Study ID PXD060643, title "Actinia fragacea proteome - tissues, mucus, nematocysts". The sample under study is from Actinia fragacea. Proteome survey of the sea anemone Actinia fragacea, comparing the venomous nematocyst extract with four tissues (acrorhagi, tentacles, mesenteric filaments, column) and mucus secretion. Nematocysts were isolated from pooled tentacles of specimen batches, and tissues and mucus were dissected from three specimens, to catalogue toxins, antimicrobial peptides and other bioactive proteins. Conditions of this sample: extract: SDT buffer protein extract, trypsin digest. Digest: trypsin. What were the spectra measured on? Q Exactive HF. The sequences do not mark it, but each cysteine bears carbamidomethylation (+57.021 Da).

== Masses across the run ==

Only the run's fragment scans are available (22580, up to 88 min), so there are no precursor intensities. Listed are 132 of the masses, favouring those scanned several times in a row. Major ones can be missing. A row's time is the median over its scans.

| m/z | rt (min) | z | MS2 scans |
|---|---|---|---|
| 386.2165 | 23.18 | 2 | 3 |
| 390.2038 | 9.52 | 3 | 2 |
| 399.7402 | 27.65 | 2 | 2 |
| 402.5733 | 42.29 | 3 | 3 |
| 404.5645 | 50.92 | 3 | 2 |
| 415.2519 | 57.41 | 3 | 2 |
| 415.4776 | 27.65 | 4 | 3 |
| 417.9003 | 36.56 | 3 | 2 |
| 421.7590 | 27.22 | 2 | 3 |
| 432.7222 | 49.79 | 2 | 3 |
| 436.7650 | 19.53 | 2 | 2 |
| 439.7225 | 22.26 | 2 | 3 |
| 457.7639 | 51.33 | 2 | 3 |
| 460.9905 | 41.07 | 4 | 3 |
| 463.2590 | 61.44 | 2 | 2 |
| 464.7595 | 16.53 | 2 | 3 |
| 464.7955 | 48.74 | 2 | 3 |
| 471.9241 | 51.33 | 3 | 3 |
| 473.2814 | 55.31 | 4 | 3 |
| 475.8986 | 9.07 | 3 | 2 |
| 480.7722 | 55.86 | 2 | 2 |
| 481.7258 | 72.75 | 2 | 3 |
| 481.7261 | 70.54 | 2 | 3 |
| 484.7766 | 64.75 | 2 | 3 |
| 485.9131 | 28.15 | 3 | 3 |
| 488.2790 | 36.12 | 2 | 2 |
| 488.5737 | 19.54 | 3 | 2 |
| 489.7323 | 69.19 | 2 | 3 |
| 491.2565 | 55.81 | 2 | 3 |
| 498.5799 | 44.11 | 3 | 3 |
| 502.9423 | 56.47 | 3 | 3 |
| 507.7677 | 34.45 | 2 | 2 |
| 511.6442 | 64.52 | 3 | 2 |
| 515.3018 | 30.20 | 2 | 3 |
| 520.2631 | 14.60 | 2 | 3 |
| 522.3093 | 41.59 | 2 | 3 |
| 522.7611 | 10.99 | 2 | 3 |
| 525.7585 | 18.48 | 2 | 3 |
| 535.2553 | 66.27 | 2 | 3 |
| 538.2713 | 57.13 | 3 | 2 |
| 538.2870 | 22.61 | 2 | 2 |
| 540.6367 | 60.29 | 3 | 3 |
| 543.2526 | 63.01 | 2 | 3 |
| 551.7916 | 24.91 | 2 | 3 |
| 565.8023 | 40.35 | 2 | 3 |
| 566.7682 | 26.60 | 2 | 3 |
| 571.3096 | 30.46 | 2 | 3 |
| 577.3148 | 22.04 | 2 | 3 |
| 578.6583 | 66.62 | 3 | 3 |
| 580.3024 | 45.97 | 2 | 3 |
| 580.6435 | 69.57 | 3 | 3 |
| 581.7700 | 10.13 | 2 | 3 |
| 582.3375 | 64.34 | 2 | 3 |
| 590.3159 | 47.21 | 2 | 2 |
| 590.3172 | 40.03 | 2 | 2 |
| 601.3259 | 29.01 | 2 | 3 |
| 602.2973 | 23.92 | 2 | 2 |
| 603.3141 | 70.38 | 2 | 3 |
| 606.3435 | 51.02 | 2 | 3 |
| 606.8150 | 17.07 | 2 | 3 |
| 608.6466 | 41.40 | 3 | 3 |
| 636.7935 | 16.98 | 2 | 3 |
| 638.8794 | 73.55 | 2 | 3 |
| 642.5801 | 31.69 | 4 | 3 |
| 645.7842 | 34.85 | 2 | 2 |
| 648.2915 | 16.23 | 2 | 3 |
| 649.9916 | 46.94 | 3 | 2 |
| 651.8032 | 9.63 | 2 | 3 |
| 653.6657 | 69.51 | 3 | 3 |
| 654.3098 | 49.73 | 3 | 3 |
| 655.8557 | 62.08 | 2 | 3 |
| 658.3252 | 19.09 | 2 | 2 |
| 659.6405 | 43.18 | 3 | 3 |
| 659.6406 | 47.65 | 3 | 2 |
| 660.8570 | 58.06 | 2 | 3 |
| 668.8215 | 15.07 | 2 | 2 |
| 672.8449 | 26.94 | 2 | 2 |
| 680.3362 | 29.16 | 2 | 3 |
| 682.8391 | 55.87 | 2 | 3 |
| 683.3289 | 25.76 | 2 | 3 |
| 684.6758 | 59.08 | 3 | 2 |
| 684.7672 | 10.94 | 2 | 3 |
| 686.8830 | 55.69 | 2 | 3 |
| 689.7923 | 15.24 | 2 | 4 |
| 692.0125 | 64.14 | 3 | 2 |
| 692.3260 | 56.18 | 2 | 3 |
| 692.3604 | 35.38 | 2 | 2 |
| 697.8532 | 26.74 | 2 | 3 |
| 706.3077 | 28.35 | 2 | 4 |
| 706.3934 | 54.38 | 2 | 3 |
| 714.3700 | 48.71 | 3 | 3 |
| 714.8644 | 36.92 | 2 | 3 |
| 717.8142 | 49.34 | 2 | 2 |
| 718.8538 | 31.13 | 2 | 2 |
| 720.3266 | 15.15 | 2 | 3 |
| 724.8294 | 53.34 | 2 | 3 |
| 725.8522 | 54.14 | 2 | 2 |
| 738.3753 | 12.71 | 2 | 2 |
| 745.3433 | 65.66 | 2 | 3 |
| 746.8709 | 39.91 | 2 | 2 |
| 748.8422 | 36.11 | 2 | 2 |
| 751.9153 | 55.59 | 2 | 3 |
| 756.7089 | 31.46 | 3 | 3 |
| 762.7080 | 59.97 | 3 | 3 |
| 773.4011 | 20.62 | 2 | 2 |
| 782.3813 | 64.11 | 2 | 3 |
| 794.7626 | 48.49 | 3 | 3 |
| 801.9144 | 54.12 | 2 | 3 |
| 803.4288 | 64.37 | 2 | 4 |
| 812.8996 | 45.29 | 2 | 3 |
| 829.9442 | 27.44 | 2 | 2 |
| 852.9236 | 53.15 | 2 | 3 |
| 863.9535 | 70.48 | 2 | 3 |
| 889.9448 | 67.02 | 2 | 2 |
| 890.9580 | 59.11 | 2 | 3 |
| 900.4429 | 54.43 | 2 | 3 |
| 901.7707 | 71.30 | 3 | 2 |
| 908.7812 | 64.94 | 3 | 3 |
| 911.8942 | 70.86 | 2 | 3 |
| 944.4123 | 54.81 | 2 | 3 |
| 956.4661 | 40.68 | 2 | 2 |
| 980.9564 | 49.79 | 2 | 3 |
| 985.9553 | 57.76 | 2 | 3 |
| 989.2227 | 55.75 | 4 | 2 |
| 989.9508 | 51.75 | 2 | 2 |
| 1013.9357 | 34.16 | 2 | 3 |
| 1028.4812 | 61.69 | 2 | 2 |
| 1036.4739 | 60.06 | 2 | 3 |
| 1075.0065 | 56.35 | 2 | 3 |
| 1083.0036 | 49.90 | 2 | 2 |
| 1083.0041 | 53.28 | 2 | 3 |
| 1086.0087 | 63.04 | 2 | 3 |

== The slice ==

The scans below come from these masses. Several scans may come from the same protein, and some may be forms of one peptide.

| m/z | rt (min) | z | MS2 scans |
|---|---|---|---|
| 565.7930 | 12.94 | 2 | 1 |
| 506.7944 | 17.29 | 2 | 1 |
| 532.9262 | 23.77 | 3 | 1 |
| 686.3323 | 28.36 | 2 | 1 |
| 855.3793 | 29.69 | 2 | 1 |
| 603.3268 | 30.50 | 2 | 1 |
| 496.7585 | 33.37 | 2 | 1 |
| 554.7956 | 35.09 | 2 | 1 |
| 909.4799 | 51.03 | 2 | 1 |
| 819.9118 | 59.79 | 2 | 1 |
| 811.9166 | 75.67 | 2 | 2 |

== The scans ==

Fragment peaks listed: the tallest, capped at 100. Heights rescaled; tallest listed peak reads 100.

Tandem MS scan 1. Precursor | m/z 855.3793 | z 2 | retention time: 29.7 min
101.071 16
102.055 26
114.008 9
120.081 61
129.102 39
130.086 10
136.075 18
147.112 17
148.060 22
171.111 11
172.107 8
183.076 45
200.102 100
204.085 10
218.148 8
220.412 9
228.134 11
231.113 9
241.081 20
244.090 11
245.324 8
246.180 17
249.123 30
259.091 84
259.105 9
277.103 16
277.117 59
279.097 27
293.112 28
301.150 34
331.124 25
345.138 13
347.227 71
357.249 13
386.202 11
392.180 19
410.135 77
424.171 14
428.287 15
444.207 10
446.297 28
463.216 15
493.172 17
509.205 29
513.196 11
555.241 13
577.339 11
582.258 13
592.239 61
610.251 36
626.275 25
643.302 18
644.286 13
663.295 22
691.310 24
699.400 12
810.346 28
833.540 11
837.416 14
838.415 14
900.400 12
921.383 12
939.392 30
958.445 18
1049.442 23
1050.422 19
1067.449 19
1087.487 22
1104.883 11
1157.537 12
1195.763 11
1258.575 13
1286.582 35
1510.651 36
Matched peaks:
200.102,b2
259.091,y2-H2O
120.081,Imm-F
183.076,b2-NH3
1510.651,y12
1286.582,b11
301.150,b3
939.392,y7
810.346,y6
102.055,Imm-E
331.124,TDN internal
626.275,b6-NH3
1049.442,y8-H2O
148.060,y1
1067.449,y8
1050.422,y8-NH3
643.302,b6
277.103,y2
101.071,Imm-Q
424.171,y3
345.138,QTD internal
582.258,y9-NH3 2+
921.383,y7-H2O
1157.537,b10
900.400,b8
386.202,QEK internal
513.196,b5-NH3
444.207,TDNL internal
172.107,a2
Possible peptides:
1. AQTDNLQEKEEFEE [99%]

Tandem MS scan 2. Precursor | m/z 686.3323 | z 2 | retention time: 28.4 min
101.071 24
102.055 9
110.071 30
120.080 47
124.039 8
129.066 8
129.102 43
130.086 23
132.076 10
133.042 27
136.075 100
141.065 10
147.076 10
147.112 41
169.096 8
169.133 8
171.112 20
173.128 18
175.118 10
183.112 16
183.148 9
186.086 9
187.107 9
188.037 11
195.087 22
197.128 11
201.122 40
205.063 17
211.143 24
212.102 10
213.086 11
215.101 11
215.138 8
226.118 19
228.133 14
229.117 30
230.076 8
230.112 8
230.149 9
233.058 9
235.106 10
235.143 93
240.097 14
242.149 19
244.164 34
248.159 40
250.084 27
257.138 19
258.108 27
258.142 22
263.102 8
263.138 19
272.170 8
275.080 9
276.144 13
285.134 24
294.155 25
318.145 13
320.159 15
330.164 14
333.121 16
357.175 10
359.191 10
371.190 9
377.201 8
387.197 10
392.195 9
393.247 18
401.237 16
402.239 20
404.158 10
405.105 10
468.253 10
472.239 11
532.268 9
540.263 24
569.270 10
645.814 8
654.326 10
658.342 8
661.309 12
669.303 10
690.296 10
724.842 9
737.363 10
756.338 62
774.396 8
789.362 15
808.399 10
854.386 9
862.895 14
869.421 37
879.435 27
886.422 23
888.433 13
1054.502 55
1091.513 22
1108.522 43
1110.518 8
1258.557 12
Matched peaks:
136.075,Imm-Y
756.338,y6
1054.502,y9
129.102,y1-H2O
147.112,y1
248.159,y2
869.421,y7
540.263,y4
101.071,Imm-Q
130.086,y1-NH3
171.112,b2
333.121,M[+15.9949]GQ internal
330.164,LSE internal
318.145,b3
1258.557,y11
359.191,y3-H2O
654.326,precursor-CH4SO 2+
669.303,y5
230.149,y2-H2O
102.055,Imm-E
377.201,y3
Possible peptides:
1. LGM[+15.9949]GQLSEYETK [90%]

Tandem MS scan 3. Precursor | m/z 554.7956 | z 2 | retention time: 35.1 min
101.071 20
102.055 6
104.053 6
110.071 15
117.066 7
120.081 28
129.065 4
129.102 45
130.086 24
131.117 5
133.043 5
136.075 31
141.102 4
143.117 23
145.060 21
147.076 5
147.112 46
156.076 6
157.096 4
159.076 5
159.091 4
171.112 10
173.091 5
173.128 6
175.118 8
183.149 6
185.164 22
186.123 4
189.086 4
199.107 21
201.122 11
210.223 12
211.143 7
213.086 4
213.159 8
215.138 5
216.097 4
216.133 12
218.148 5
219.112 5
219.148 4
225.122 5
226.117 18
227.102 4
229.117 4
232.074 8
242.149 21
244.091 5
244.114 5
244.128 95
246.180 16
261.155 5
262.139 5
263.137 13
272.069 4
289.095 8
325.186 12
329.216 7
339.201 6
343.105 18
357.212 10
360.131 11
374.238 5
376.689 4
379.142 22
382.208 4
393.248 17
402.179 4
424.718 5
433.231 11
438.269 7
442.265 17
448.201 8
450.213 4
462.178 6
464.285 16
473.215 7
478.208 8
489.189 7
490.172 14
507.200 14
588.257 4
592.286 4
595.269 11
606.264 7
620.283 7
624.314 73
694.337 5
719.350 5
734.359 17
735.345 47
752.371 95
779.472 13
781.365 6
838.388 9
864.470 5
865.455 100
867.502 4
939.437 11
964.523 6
Matched peaks:
865.455,y7
244.128,b3
752.371,y6
624.314,y5
735.345,y6-NH3
147.112,y1
129.102,y1-H2O
120.081,Imm-F
130.086,y1-NH3
185.164,VI-CO internal
379.142,CAF internal
145.060,b2
242.149,IQ internal
101.071,Imm-Q
226.117,b3-H2O
393.248,y3
246.180,y2
464.285,y4
507.200,QCAF internal
216.133,a3
433.231,y7 2+
360.131,QCA internal
357.212,b4
213.159,VI internal
289.095,QC internal
478.208,CAFV internal
232.074,CA internal
117.066,a2
329.216,a4
473.215,IQCA internal
964.523,y8
339.201,b4-H2O
133.043,Imm-C(cam)
424.718,y7-NH3 2+
219.112,AF internal
157.096,GV internal
402.179,IQC internal
376.689,y6 2+
Possible peptides:
1. SGVIQCAFVK [99%]

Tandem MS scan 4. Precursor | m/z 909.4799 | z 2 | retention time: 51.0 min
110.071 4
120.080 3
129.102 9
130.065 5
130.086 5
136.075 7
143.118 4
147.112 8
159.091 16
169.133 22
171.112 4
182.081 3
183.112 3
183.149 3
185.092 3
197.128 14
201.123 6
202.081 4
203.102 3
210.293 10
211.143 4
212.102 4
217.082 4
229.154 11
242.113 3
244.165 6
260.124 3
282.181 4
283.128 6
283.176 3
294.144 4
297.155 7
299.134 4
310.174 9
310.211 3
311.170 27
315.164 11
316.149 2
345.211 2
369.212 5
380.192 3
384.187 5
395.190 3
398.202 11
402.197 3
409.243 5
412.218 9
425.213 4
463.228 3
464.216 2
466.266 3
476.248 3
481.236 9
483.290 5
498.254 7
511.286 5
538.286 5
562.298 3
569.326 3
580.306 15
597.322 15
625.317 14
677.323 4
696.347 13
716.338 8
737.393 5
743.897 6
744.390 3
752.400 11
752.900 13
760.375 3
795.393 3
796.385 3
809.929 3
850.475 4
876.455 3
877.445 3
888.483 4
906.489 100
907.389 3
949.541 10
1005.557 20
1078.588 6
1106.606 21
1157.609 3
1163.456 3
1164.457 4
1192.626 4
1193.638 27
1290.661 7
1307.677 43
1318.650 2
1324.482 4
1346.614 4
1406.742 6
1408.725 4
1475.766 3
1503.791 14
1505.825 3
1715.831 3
Matched peaks:
906.489,y8
1307.677,y12
311.170,NPV internal
1193.638,b12
169.133,PV-CO internal
1106.606,y10
1005.557,y9
597.322,y11 2+
625.317,y5
197.128,PV internal
1503.791,y14
696.347,y6
752.900,y14 2+ 13C
398.202,SNPV internal
315.164,b3
752.400,y14 2+
412.218,b4
310.174,y2
129.102,y1-H2O
147.112,y1
297.155,b3-H2O
1290.661,y12-NH3
498.254,PIASE internal
136.075,Imm-Y
201.123,b2
1406.742,y13
538.286,y4
483.290,a5
409.243,y3
511.286,b5
369.212,PIAS internal
130.086,y1-NH3
282.181,PIA internal
425.213,NPVN internal
888.483,y8-H2O
212.102,NP internal
217.082,SE internal
202.081,SN internal
211.143,PI internal
299.134,SNP internal
795.393,b8-H2O
395.190,b4-NH3
183.149,PI-CO internal
183.112,b2-H2O
796.385,b8-NH3
402.197,VNST internal
310.211,VPI internal
316.149,SEV internal
Possible peptides:
1. ISNPVNSTVPIASEVYK [90%]

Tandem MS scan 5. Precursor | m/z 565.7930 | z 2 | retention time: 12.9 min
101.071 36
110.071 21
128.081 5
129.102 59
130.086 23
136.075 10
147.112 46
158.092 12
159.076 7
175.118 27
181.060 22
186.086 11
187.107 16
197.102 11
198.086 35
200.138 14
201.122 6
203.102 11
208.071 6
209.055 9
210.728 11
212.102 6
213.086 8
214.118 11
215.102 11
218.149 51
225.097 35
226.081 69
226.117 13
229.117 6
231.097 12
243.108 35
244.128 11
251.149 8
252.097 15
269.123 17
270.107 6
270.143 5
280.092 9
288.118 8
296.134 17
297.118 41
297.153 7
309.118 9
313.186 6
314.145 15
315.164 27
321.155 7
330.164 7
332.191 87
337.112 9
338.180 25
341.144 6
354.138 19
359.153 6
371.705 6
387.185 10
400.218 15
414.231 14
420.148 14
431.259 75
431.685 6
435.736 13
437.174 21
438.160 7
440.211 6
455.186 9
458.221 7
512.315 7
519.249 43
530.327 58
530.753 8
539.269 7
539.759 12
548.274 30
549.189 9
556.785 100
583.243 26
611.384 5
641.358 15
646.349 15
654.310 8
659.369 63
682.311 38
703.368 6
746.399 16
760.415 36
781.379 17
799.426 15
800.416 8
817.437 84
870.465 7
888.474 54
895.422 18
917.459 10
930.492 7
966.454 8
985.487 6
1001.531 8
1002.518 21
Matched peaks:
556.785,precursor-H2O 2+
332.191,y3
817.437,y8
431.259,y4
226.081,b2-NH3
659.369,y6
129.102,y1-H2O
530.327,y5
888.474,y9
218.149,y2
147.112,y1
297.118,b3-NH3
682.311,b7-H2O
101.071,a1
760.415,y7
243.108,b2
225.097,b2-H2O
315.164,y3-NH3
583.243,b6-H2O
130.086,y1-NH3
1002.518,y10
354.138,b4-NH3
895.422,b9-H2O
781.379,b8-H2O
296.134,b3-H2O
314.145,b3
641.358,y6-H2O
400.218,y8-H2O 2+
799.426,y8-H2O
200.138,y2-H2O
414.231,y4-NH3
435.736,y9-H2O 2+
231.097,TE internal
158.092,NA-CO internal
203.102,TE-CO internal
186.086,NA internal
214.118,VN internal
387.185,GTEV internal
455.186,b5-NH3
966.454,b10-H2O
213.086,TE-H2O internal
288.118,GTE internal
800.416,y8-NH3
159.076,GT internal
330.164,TEV internal
870.465,y9-H2O
371.705,y7-H2O 2+
201.122,y2-NH3
985.487,y10-NH3
270.107,GTE-H2O internal
229.117,EV internal
313.186,VVN internal
359.153,AGTE internal
Possible peptides:
1. QNAGTEVVNAK [99%]

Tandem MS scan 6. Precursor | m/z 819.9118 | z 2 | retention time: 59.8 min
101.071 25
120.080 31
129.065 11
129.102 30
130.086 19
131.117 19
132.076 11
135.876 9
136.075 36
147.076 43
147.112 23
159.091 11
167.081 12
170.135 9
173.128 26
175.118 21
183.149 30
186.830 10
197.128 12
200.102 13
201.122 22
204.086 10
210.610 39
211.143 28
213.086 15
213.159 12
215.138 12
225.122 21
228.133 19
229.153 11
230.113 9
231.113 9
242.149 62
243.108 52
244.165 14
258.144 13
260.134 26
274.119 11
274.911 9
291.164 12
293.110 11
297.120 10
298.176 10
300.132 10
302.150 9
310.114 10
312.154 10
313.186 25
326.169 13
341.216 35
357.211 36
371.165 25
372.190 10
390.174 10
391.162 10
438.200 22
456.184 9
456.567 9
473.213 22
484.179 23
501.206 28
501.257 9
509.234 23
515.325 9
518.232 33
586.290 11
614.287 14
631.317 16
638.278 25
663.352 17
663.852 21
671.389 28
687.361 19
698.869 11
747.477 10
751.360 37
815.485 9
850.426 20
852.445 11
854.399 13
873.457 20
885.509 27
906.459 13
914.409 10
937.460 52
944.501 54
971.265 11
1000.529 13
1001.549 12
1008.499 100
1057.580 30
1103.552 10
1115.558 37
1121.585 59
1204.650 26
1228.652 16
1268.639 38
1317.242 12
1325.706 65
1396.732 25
Matched peaks:
1008.499,y10
1121.585,y11
944.501,y10-CH4SO
937.460,y9
243.108,b3
1268.639,y12
751.360,y7
518.232,b5
120.080,Imm-F
1057.580,y11-CH4SO
129.102,y1-H2O
501.206,b5-NH3
1204.650,y12-CH4SO
371.165,b4
101.071,a2
638.278,y6
147.112,y1
509.234,y5
438.200,y4
850.426,y8
873.457,y9-CH4SO
687.361,y7-CH4SO
130.086,y1-NH3
631.317,b6
614.287,b6-NH3
258.144,ASV internal
291.164,y3
129.065,b2
390.174,NQF internal
Possible peptides:
1. AGNQFIASVLEAM[+15.9949]SGK [99%]

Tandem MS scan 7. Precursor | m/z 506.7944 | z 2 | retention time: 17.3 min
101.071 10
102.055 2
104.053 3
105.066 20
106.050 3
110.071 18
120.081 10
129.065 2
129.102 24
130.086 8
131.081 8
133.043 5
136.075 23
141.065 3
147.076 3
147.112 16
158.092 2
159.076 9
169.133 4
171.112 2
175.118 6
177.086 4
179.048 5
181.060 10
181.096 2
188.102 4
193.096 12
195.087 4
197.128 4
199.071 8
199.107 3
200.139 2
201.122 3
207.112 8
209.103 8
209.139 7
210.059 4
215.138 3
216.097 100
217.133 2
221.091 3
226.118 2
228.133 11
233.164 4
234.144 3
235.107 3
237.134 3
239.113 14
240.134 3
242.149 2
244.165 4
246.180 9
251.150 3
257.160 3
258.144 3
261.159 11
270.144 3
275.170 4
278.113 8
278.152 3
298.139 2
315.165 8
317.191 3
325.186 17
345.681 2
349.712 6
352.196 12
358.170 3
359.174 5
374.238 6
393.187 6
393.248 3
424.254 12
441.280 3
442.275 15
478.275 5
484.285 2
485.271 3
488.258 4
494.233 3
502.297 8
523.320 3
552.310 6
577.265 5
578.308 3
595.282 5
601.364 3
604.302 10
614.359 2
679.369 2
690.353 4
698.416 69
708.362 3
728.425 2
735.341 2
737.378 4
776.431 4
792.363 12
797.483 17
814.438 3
Matched peaks:
216.097,b2
698.416,y6
129.102,y1-H2O
325.186,QVP internal
797.483,y7
147.112,y1
424.254,QVPV internal
101.071,Imm-Q
130.086,y1-NH3
315.165,b3
199.071,b2-NH3
502.297,y4
374.238,y3
552.310,PVQVQ internal
349.712,y6 2+
275.170,y2
188.102,a2
258.144,y2-NH3
485.271,y4-NH3
601.364,y5
257.160,y2-H2O
298.139,b3-NH3
484.285,y4-H2O
Possible peptides:
1. SQVPVQVQK [99%]

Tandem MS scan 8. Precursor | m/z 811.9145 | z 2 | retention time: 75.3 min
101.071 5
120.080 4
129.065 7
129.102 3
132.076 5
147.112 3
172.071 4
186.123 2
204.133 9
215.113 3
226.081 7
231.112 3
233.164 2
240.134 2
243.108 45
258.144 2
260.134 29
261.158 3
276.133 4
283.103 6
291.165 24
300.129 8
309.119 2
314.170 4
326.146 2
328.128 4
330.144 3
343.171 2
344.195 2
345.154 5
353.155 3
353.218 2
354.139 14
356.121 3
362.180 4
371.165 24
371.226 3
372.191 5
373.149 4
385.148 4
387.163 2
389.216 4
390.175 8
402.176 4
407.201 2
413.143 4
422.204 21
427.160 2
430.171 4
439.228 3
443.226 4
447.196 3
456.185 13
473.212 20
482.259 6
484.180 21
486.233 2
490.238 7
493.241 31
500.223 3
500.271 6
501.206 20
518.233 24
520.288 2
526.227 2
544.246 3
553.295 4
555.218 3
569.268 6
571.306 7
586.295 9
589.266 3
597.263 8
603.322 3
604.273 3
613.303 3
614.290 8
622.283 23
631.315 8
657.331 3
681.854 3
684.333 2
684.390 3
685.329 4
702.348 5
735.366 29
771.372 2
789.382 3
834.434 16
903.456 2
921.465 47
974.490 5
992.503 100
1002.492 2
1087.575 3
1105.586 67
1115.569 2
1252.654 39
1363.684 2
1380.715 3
Compared with scan 6, the neutral mass is about 15.99 Da lighter. Shared peaks include that scan's b2, b3, b4, b5, b6, y1 and y3. Moved by the same mass: that scan's y4 to 422.204, y5 to 493.241, y6 to 622.283, y7 to 735.366, y8 to 834.434.
Matched peaks:
992.503,y10
1105.586,y11
921.465,y9
243.108,b3
1252.654,y12
493.241,y5
735.366,y7
291.165,y3
371.165,b4
518.233,b5
622.283,y6
422.204,y4
501.206,b5-NH3
834.434,y8
354.139,b4-NH3
204.133,y2
614.290,b6-NH3
300.129,GNQ internal
390.175,NQF internal
631.315,b6
129.065,b2
226.081,b3-NH3
490.238,a5
702.348,b7
101.071,a2
974.490,y10-H2O
276.133,QF internal
553.295,y11 2+
314.170,LEA internal
389.216,QFI internal
120.080,Imm-F
685.329,b7-NH3
172.071,GN internal
604.273,y6-H2O
613.303,b6-H2O
1087.575,y11-H2O
681.854,y13-H2O 2+
1380.715,y13
129.102,y1-H2O
603.322,a6
353.155,b4-H2O
500.223,b5-H2O
147.112,y1
261.158,FI internal
789.382,b8
215.113,a3
371.226,IASV internal
447.196,GNQF internal
1363.684,y13-NH3
343.171,a4
233.164,FI-CO internal
771.372,b8-H2O
258.144,ASV internal
240.134,ASV-H2O internal
903.456,y9-H2O
186.123,y2-H2O
Possible peptides:
1. AGNQFIASVLEAMSGK [99%]

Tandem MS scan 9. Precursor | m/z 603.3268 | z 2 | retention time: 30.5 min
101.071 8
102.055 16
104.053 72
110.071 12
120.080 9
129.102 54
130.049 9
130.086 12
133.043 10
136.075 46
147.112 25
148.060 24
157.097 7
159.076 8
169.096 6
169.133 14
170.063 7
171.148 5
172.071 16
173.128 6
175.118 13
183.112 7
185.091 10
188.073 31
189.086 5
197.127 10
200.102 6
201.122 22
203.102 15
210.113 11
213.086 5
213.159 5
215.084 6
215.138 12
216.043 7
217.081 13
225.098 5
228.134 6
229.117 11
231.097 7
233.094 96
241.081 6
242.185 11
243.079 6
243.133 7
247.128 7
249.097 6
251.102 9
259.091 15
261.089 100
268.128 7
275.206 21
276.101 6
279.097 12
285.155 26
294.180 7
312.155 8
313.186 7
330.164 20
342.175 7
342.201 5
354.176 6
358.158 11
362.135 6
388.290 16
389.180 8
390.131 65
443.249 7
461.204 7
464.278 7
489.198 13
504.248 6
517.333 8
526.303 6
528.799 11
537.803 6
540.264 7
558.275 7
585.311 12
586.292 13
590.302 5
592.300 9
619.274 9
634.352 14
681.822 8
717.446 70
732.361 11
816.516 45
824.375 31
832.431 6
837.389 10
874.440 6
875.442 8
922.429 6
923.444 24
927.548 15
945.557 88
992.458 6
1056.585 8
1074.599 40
Matched peaks:
261.089,b2
233.094,a2
945.557,y8
104.053,Imm-M
717.446,y6
390.131,b3
129.102,y1-H2O
816.516,y7
1074.599,y9
147.112,y1
201.122,LS internal
275.206,y2
330.164,LSE internal
102.055,Imm-E
388.290,y3
259.091,EE internal
927.548,y8-H2O
217.081,SE internal
489.198,b4
130.086,y1-NH3
215.138,EL-CO internal
242.185,LK internal
528.799,y9-H2O 2+
229.117,EV internal
358.158,EEV internal
312.155,LSE-H2O internal
1056.585,y9-H2O
517.333,y4
243.133,EL internal
443.249,LSEL internal
183.112,LS-H2O internal
464.278,y8-H2O 2+
231.097,EE-CO internal
461.204,a4
243.079,b2-H2O
173.128,LS-CO internal
537.803,y9 2+
241.081,EE-H2O internal
362.135,a3
213.159,VL internal
189.086,SE-CO internal
342.201,EVL internal
Possible peptides:
1. MEEVLSELKK [99%]

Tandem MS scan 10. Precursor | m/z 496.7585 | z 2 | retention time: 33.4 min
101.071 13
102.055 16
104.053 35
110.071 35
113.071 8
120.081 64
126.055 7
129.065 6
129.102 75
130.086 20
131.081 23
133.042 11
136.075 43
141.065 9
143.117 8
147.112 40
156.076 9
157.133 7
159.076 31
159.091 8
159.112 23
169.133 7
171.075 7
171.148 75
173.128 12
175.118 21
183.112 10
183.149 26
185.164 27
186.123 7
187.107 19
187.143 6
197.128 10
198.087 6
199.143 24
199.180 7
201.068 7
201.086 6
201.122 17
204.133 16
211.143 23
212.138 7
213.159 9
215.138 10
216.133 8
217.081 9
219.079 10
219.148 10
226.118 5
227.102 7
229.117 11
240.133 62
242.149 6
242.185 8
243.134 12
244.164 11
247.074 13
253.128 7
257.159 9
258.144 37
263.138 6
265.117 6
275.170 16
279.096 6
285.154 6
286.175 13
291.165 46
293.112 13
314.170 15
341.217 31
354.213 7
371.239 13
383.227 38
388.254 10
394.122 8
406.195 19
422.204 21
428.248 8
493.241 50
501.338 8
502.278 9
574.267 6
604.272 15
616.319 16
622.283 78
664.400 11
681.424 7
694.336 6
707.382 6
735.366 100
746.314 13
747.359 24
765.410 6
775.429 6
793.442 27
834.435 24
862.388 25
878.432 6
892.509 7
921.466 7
Compared with scan 8, this peptide measures about 630.31 Da lighter. Recurring here: that scan's y2, y3, y4, y5, y6, y7, y8 and y9. Shifted by that mass: that scan's b8 to 159.076 (b2 here).
Matched peaks:
735.366,y7
622.283,y6
129.102,y1-H2O
240.133,b3-H2O
493.241,y5
291.165,y3
147.112,y1
258.144,b3
104.053,Imm-M
159.076,b2
834.435,y8
131.081,a2
422.204,y4
130.086,y1-NH3
187.107,y2-NH3
204.133,y2
102.055,Imm-E
314.170,LEA internal
604.272,y6-H2O
141.065,b2-H2O
921.466,y9
186.123,y2-H2O
Possible peptides:
1. ASVLEAMSGK [99%]

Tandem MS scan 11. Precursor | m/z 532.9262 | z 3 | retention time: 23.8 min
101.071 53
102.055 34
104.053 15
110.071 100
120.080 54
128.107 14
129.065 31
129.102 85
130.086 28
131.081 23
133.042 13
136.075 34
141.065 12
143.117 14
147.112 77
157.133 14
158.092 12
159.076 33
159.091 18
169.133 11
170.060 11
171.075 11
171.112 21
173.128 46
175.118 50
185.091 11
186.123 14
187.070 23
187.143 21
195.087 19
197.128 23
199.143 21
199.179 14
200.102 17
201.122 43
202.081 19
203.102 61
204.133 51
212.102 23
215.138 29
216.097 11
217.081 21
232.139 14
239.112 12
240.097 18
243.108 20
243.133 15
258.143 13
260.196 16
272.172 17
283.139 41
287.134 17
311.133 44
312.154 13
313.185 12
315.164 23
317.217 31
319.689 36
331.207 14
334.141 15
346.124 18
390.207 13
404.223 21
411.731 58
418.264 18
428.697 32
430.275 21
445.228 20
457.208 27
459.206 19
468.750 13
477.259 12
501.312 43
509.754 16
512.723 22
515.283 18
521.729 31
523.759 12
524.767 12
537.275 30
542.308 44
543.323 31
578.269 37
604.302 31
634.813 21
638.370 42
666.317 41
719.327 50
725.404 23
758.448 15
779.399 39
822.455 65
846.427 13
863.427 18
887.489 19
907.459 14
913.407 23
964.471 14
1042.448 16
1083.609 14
Matched peaks:
110.071,Imm-H
719.327,y7
175.118,y1
311.133,b4-H2O
578.269,y11 2+
102.055,a1
159.076,a2
428.697,y8 2+
521.729,y10 2+
604.302,y6
457.208,y9 2+
187.070,b2
913.407,y9
512.723,y10-H2O 2+
404.223,y4
634.813,y12 2+
240.097,b3-H2O
200.102,GAA internal
1042.448,y10
313.185,GAAL internal
158.092,y1-NH3
Possible peptides:
1. EGAALLEGHDAEAGTR [99%]

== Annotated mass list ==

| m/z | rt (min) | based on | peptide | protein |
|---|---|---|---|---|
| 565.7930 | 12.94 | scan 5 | QNAGTEVVNAK | Malate dehydrogenase (A0A6P8H4G2) |
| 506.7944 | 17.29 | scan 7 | SQVPVQVQK | omega-amidase (A0A6P8ISN6) |
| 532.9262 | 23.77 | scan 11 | EGAALLEGHDAEAGTR | HIV Tat-specific factor 1-like (A0A6P8IJX9) |
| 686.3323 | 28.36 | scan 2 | LGM[+15.9949]GQLSEYETK | Malate dehydrogenase (A0A6P8H4G2) |
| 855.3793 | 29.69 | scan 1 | AQTDNLQEKEEFEE | HIV Tat-specific factor 1-like (A0A6P8IJX9) |
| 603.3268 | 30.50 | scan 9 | MEEVLSELKK | Malate dehydrogenase (A0A6P8H4G2) |
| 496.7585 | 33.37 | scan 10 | ASVLEAMSGK | Malate dehydrogenase (A0A6P8H4G2) |
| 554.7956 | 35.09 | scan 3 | SGVIQCAFVK | Malate dehydrogenase (A0A6P8H4G2) |
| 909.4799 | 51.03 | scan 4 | ISNPVNSTVPIASEVYK | Malate dehydrogenase (A0A6P8H4G2) |
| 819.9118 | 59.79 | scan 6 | AGNQFIASVLEAM[+15.9949]SGK | Malate dehydrogenase (A0A6P8H4G2) |
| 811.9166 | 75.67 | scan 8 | AGNQFIASVLEAMSGK | Malate dehydrogenase (A0A6P8H4G2) |

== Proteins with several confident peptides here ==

- Scans 1 and 11: 2 peptides of HIV Tat-specific factor 1-like (LOC116301984, A0A6P8IJX9, Actinia tenebrosa). These scans cover residues 86-99 and 129-144 of its 202 residues.
- Scans 2, 3, 4, 5, 6, 8, 9 and 10: 7 peptides of Malate dehydrogenase (LOC116287870, A0A6P8H4G2, Actinia tenebrosa). These scans cover residues 145-161, 236-246, 259-284, 308-319 and 321-330 of its 341 residues.